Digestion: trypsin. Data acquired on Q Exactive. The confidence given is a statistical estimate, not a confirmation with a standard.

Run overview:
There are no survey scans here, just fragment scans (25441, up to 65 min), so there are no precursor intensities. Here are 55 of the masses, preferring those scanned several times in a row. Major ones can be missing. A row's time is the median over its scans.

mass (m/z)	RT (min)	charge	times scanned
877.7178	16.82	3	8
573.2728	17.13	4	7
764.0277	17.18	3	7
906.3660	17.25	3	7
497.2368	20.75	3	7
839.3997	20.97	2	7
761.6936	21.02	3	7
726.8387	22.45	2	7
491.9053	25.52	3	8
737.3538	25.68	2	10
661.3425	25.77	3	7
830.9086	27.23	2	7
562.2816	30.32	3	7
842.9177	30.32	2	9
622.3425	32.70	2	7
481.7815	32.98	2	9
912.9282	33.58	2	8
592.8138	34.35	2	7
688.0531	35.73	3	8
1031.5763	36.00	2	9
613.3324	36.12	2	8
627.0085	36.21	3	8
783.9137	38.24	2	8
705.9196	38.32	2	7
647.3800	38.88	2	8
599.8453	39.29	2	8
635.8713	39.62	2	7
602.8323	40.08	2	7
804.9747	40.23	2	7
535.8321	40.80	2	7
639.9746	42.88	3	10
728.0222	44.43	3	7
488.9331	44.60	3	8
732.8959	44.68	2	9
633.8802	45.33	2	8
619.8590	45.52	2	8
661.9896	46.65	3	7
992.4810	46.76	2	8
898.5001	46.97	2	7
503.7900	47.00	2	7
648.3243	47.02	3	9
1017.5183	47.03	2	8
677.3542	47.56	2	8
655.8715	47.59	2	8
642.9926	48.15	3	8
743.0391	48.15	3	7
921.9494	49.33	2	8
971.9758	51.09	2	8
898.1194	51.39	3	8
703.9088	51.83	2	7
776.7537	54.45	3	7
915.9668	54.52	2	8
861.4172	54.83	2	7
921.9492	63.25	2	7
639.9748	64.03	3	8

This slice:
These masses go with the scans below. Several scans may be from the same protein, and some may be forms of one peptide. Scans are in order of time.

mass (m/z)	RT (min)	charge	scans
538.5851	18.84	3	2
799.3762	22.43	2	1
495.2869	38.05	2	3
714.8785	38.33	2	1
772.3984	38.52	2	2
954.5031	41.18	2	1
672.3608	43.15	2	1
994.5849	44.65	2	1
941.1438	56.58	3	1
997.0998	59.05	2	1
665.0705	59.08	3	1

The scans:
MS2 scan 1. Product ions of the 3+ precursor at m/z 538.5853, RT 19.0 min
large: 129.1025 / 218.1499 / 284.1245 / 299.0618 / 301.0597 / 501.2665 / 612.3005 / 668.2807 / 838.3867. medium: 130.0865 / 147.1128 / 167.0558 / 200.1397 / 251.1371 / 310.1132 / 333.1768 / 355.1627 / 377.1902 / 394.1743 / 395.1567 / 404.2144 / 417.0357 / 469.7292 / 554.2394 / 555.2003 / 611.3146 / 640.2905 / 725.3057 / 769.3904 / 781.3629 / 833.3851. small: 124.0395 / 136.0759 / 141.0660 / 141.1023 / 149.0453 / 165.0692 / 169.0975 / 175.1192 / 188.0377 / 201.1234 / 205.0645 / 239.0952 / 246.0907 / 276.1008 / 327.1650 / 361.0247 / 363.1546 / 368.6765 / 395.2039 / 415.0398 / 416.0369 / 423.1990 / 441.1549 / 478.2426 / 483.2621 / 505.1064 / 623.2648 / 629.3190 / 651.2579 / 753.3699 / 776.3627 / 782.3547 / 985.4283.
Fragment annotation:
mz,ion
129.1025,y1-18
130.0865,y1-17
141.1023,internal-PA-28
147.1128,y1
169.0975,internal-PA
200.1397,y2-18
201.1234,y2-17
205.0645,internal-GM(ox)
218.1499,y2
246.0907,internal-MN
251.1371,y5^2
276.1008,internal-M(ox)Q
284.1245,internal-PAD
310.1132,internal-GDH
333.1768,y3
355.1627,internal-PADA
395.2039,a4
404.2144,y4
423.1990,b4
441.1549,internal-GDHM
501.2665,y5
554.2394,b5
611.3146,y6-18
612.3005,y6-17
629.3190,y6
640.2905,a6
651.2579,b6-17
668.2807,b6
753.3699,a7
776.3627,y7
781.3629,b7
833.3851,y8
838.3867,b8
985.4283,b9
Best match: IGDHMNIGM(ox)QPADAK (0.99)

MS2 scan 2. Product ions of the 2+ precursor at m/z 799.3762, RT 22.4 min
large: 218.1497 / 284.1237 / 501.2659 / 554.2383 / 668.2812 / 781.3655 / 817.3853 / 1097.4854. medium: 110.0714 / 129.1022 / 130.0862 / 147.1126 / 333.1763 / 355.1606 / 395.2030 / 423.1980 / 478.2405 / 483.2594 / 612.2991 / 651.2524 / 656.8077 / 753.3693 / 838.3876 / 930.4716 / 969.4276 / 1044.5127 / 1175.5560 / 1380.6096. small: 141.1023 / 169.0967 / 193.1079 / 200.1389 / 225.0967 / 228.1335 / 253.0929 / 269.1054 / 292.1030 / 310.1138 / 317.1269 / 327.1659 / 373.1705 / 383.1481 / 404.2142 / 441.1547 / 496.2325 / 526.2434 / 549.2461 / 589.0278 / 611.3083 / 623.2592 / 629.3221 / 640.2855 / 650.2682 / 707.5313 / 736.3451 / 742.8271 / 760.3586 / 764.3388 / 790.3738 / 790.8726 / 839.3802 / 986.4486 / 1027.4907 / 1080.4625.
Against scan 1, the neutral mass is about 16.00 Da lighter. Shared peaks include scan 1's b7, b8, y1, y2, y3, y4, y5 and y6. Moved by the same mass: scan 1's b9 to 969.4276, y7 to 760.3586, y8 to 817.3853.
Fragment annotation:
mz,ion
110.0714,H immonium
129.1022,y1-18
130.0862,y1-17
141.1023,internal-PA-28
147.1126,y1
169.0967,internal-PA
200.1389,y2-18
218.1497,y2
225.0967,internal-DH-28
228.1335,internal-NI
253.0929,internal-DH
269.1054,internal-HM
284.1237,internal-PAD
310.1138,internal-GDH
317.1269,internal-GMQ
333.1763,y3
355.1606,internal-PADA
383.1481,internal-HMN
395.2030,a4
404.2142,y4
423.1980,b4
441.1547,internal-GDHM
483.2594,y5-18
496.2325,internal-HMNI
501.2659,y5
526.2434,a5
549.2461,b10^2
554.2383,b5
611.3083,y6-18
612.2991,y6-17
629.3221,y6
640.2855,a6
650.2682,b6-18
651.2524,b6-17
656.8077,y12^2
668.2812,b6
742.8271,y14^2
753.3693,a7
760.3586,y7
764.3388,b7-17
781.3655,b7
790.3738,precursor-18^2
790.8726,precursor-18^2 M+1
817.3853,y8
838.3876,b8
930.4716,y9
969.4276,b9
1027.4907,y10-17
1044.5127,y10
1080.4625,b10-17
1097.4854,b10
1175.5560,y11
1380.6096,b13
Best match: IGDHMNIGMQPADAK (0.99)

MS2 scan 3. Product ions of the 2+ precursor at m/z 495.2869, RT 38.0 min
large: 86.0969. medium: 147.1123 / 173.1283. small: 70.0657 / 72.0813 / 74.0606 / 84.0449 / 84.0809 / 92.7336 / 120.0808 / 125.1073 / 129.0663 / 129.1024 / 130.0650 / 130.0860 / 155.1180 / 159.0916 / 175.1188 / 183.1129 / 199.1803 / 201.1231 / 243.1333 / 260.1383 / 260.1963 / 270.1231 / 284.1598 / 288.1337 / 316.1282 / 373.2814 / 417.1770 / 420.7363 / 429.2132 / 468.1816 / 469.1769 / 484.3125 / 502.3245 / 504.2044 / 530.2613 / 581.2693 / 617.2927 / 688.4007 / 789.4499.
Fragment annotation:
mz,ion
74.0606,T immonium
84.0449,E-18 immonium
84.0809,K-17 immonium
86.0969,L/I immonium
129.1024,y1-18
130.0860,y1-17
147.1123,y1
159.0916,W immonium
173.1283,a2
183.1129,b2-18
201.1231,b2
243.1333,internal-EL
260.1383,internal-TW-28
260.1963,y2
270.1231,internal-TW-18
284.1598,b3-18
288.1337,internal-TW
316.1282,internal-WE
373.2814,y3
417.1770,internal-TWE
429.2132,internal-WEL
484.3125,y4-18
502.3245,y4
504.2044,internal-STWE
530.2613,internal-TWEL
617.2927,b5
688.4007,y5
789.4499,y6
Best match: LSTWELLK (0.99)

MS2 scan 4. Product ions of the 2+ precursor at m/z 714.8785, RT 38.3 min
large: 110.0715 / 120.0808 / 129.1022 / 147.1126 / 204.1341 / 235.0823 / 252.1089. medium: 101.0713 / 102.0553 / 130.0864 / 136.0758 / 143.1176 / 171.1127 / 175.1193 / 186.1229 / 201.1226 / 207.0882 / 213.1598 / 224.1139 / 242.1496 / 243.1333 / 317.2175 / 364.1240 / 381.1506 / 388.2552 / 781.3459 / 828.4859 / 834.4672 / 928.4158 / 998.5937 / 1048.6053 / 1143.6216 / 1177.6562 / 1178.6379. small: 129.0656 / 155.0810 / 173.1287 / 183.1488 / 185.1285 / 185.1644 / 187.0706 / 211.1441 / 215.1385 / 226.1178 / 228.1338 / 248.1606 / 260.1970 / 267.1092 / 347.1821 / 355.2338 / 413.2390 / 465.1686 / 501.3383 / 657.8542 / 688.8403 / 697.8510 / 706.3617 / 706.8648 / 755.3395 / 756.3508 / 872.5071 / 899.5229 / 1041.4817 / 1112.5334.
Fragment annotation:
mz,ion
102.0553,E immonium
110.0715,H immonium
120.0808,F immonium
129.1022,y1-18
130.0864,y1-17
143.1176,internal-LG-28
147.1126,y1
171.1127,internal-LG
185.1285,internal-LA
186.1229,y2-18
187.0706,internal-GE
204.1341,y2
215.1385,internal-TL
224.1139,a2
235.0823,b2-17
242.1496,internal-ALG
252.1089,b2
267.1092,internal-HE
317.2175,y3
355.2338,internal-LALG
364.1240,b3-17
381.1506,b3
388.2552,y4
465.1686,b4-17
501.3383,y5
657.8542,y12^2
706.3617,precursor-17^2
706.8648,precursor-17^2 M+1
781.3459,b7
834.4672,y8
928.4158,b8
1048.6053,y10
1112.5334,b10
Best match: NHETLGEFLALGK (0.99)

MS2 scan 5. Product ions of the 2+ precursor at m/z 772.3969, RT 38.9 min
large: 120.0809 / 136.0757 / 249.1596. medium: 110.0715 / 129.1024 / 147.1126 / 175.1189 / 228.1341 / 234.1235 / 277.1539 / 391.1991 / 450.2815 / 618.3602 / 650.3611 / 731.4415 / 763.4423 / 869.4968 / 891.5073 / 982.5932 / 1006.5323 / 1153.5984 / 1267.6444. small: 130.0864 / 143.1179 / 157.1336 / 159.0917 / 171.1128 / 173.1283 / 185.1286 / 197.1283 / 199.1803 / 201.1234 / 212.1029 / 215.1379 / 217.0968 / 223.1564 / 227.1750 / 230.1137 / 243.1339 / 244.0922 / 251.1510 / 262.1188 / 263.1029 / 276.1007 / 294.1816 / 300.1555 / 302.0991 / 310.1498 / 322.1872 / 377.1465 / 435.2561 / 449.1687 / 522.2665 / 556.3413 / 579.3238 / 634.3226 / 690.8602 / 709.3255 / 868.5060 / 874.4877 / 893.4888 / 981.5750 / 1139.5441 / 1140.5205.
Fragment annotation:
mz,ion
120.0809,F immonium
129.1024,y1-18
130.0864,y1-17
136.0757,Y immonium
147.1126,y1
157.1336,internal-IA-28
185.1286,internal-IA
228.1341,internal-LN
234.1235,internal-NF-28
244.0922,internal-DQ
249.1596,a2
262.1188,internal-NF
263.1029,internal-FD
277.1539,b2
377.1465,internal-NFD
391.1991,b3
450.2815,y3
579.3238,y4
634.3226,y10^2
650.3611,y5
690.8602,y11^2
763.4423,y6
874.4877,y7-17
891.5073,y7
1006.5323,y8
1153.5984,y9
1267.6444,y10
Best match: YLNFDQIAEFRK (0.99)

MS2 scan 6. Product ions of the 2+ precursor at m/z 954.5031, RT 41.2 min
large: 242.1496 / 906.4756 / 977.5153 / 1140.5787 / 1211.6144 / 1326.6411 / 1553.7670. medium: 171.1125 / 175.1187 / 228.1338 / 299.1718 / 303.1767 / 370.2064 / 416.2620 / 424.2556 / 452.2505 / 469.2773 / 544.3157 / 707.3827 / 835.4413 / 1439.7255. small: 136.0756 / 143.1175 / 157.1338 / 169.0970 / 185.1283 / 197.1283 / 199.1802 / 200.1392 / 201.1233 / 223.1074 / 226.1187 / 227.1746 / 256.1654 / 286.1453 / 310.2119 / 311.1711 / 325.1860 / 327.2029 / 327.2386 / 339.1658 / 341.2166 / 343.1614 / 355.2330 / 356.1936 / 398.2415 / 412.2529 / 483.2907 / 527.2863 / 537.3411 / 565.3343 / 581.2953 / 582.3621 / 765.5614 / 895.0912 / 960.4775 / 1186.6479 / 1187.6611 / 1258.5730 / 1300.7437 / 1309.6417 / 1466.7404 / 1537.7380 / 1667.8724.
Fragment annotation:
mz,ion
136.0756,Y immonium
143.1175,a2
157.1338,internal-AL-28
171.1125,b2
175.1187,y1
185.1283,internal-AL
200.1392,internal-LN-28
228.1338,internal-LN
242.1496,b3
256.1654,internal-AAL
299.1718,internal-ALN
303.1767,y2
327.2386,a4
341.2166,internal-LNI
343.1614,internal-NID
355.2330,b4
370.2064,internal-QIQ
412.2529,internal-ALNI
416.2620,y3
452.2505,b5-17
469.2773,b5
544.3157,y4
565.3343,b6-17
582.3621,b6
707.3827,y5
835.4413,y6
906.4756,y7
977.5153,y8
1140.5787,y9
1211.6144,y10
1326.6411,y11
1439.7255,y12
1553.7670,y13
Best match: VAALNIDAYAAQYQIQR (0.99)

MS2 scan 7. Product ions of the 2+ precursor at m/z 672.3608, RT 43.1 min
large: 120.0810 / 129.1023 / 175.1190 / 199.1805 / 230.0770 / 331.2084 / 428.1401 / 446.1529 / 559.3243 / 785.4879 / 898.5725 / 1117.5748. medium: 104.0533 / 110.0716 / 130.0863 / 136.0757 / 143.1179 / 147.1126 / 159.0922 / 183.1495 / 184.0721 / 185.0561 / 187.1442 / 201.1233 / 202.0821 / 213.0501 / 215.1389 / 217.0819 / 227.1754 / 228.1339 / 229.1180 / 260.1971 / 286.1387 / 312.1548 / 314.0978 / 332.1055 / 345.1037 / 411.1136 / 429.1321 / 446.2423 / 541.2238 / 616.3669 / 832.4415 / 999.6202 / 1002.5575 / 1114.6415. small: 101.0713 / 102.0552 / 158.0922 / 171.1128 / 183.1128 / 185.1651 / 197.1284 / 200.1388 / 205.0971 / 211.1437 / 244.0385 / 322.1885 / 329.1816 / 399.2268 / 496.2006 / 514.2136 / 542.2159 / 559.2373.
Fragment annotation:
mz,ion
158.0922,y1-17
175.1190,y1
187.1442,internal-TL-28
197.1284,internal-TL-18
199.1805,internal-LI-28
201.1233,internal-LD-28
202.0821,a2
213.0501,b2-17
215.1389,internal-TL
217.0819,internal-DT
227.1754,internal-LI
229.1180,internal-LD
230.0770,b2
286.1387,internal-LDG
331.2084,y3
345.1037,b3
399.2268,internal-LLDG
428.1401,b4-18
446.1529,b4
541.2238,b5-18
542.2159,b5-17
559.2373,b5
559.3243,y5
785.4879,y7
898.5725,y8
999.6202,y9
1114.6415,y10
Best match: NDDTLILLDGVR (0.99)

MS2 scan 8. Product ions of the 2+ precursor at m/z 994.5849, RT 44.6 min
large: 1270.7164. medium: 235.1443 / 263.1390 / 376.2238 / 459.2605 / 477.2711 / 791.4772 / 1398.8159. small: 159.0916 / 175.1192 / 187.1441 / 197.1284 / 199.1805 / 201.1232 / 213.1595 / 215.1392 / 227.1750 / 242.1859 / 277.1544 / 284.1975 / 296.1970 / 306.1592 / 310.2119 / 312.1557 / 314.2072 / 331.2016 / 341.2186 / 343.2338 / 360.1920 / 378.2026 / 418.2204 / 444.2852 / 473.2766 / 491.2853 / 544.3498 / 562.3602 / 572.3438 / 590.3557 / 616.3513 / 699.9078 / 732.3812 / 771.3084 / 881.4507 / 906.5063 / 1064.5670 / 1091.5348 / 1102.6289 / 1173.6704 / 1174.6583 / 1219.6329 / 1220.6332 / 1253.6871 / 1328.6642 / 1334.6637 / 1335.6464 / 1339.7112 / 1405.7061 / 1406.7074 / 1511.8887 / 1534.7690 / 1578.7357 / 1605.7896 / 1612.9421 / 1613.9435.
Fragment annotation:
mz,ion
175.1192,y1
187.1441,internal-LT-28
197.1284,internal-PV
213.1595,internal-IV
215.1392,internal-LT
235.1443,a2
242.1859,internal-LK
263.1390,b2
277.1544,internal-YL
312.1557,internal-PVD
343.2338,internal-TLK
360.1920,internal-YLT-18
376.2238,b3
378.2026,internal-YLT
459.2605,b4-18
477.2711,b4
491.2853,internal-YLTL
562.3602,a5
572.3438,b5-18
590.3557,b5
699.9078,y13^2
791.4772,y7
906.5063,y8
1102.6289,y10
1173.6704,y11
1253.6871,y12-17
1270.7164,y12
1398.8159,y13
1511.8887,y14
1612.9421,y15
1613.9435,y15 M+1
Best match: VYLTLKPAPVDTGIVFVR (0.99)

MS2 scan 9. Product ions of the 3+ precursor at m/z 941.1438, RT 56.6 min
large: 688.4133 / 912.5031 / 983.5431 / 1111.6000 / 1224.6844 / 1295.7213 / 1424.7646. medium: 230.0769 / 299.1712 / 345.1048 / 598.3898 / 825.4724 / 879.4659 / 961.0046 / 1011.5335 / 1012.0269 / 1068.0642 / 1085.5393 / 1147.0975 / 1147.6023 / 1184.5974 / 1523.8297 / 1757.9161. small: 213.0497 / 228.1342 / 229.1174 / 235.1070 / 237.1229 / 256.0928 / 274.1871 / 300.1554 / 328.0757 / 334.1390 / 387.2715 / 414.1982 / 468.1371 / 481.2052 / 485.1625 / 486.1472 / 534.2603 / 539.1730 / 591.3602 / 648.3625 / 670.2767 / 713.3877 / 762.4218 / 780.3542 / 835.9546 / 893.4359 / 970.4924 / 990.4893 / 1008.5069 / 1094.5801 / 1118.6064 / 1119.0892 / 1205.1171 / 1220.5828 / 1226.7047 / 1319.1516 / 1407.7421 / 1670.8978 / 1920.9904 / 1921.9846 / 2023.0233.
Fragment annotation:
mz,ion
228.1342,internal-IN
229.1174,internal-VE
230.0769,internal-ND
235.1070,internal-SF
274.1871,y2
299.1712,b3
300.1554,internal-VEA
345.1048,internal-NDD
387.2715,y3
414.1982,b4
591.3602,y5
648.3625,y12^2
688.4133,y6
762.4218,y14^2
825.4724,y7
835.9546,y15^2
879.4659,y16^2
912.5031,y8
961.0046,y17^2
983.5431,y9
1011.5335,y18^2
1012.0269,y18^2 M+1
1068.0642,y19^2
1094.5801,y10-17
1111.6000,y10
1147.0975,y21^2
1147.6023,y21^2 M+1
1224.6844,y11
1295.7213,y12
1319.1516,y24^2
1407.7421,y13-17
1424.7646,y13
1523.8297,y14
1670.8978,y15
1757.9161,y16
1920.9904,y17
1921.9846,y17 M+1
Best match: AINDDGTLTYSFVEALQASHPGFIVR (0.99)

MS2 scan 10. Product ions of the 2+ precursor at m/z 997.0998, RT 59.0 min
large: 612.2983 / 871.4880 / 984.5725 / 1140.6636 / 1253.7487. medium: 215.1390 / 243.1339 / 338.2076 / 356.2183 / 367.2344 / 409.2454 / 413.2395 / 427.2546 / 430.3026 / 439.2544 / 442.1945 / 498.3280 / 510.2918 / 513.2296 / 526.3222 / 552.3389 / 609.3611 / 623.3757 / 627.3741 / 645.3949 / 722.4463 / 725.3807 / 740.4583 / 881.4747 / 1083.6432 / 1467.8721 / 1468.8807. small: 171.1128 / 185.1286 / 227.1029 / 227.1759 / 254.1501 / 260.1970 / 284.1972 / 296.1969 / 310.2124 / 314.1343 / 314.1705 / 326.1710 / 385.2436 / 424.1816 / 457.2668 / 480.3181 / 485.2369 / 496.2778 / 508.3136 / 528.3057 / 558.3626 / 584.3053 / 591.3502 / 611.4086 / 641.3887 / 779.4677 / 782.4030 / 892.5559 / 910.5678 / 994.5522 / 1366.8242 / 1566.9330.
Fragment annotation:
mz,ion
171.1128,internal-AV
185.1286,internal-LA
215.1390,a2
227.1029,internal-PE
227.1759,internal-IL
243.1339,b2
260.1970,y2
284.1972,internal-LAV
310.2124,internal-VIP
314.1343,internal-PES
338.2076,b3-18
356.2183,b3
367.2344,internal-GVIP
385.2436,internal-LAVT
409.2454,b4-18
427.2546,b4
430.3026,y4
439.2544,internal-VIPE
442.1945,internal-PESQ
498.3280,a5
508.3136,b5-18
513.2296,internal-PESQA
526.3222,b5
558.3626,y5
609.3611,b6-18
612.2983,internal-PESQAV
627.3741,b6
645.3949,y6
722.4463,b7-18
740.4583,b7
871.4880,y8
892.5559,b9-18
910.5678,b9
984.5725,y9
1083.6432,y10
1140.6636,y11
1253.7487,y12
1366.8242,y13
1467.8721,y14
1468.8807,y14 M+1
1566.9330,y15
Best match: EILAVTLLGVIPESQAVLK (0.99)

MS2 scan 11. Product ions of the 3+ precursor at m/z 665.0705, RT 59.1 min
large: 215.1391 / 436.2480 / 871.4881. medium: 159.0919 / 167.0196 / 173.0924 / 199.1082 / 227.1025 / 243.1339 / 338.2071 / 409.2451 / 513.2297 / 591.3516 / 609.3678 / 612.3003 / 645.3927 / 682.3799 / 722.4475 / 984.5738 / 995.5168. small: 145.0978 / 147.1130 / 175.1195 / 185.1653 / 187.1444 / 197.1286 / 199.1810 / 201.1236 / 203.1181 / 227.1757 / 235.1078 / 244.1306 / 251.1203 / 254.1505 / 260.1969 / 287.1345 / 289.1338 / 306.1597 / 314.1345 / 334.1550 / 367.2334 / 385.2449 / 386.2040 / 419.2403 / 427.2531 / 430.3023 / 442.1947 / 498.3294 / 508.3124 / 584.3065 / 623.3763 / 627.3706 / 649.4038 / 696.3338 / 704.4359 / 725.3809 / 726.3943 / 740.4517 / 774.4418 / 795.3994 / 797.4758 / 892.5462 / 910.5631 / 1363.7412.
Same neutral mass as scan 10, at another charge and at about the same time. The peaks in common include that scan's b6, b7, b9, y2, y4, y6, y8 and y9.
Fragment annotation:
mz,ion
147.1130,y1
199.1082,internal-PE-28
199.1810,internal-IL-28
201.1236,internal-VT
215.1391,a2
227.1025,internal-PE
227.1757,internal-IL
243.1339,b2
260.1969,y2
287.1345,internal-SQA
314.1345,internal-PES
338.2071,b3-18
367.2334,internal-GVIP
385.2449,internal-LAVT
386.2040,internal-SQAV
409.2451,b4-18
427.2531,b4
430.3023,y4
436.2480,y8^2
442.1947,internal-PESQ
508.3124,b5-18
513.2297,internal-PESQA
612.3003,internal-PESQAV
627.3706,b6
645.3927,y6
722.4475,b7-18
740.4517,b7
774.4418,y7
871.4881,y8
892.5462,b9-18
910.5631,b9
984.5738,y9
Best match: EILAVTLLGVIPESQAVLK (0.99)

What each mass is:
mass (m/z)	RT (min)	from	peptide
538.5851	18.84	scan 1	IGDHMNIGM(ox)QPADAK
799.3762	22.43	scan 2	IGDHMNIGMQPADAK
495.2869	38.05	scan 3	LSTWELLK
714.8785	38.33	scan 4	NHETLGEFLALGK
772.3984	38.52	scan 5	YLNFDQIAEFRK
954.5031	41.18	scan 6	VAALNIDAYAAQYQIQR
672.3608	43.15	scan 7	NDDTLILLDGVR
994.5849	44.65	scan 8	VYLTLKPAPVDTGIVFVR
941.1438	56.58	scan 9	AINDDGTLTYSFVEALQASHPGFIVR
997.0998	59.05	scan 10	EILAVTLLGVIPESQAVLK
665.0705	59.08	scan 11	EILAVTLLGVIPESQAVLK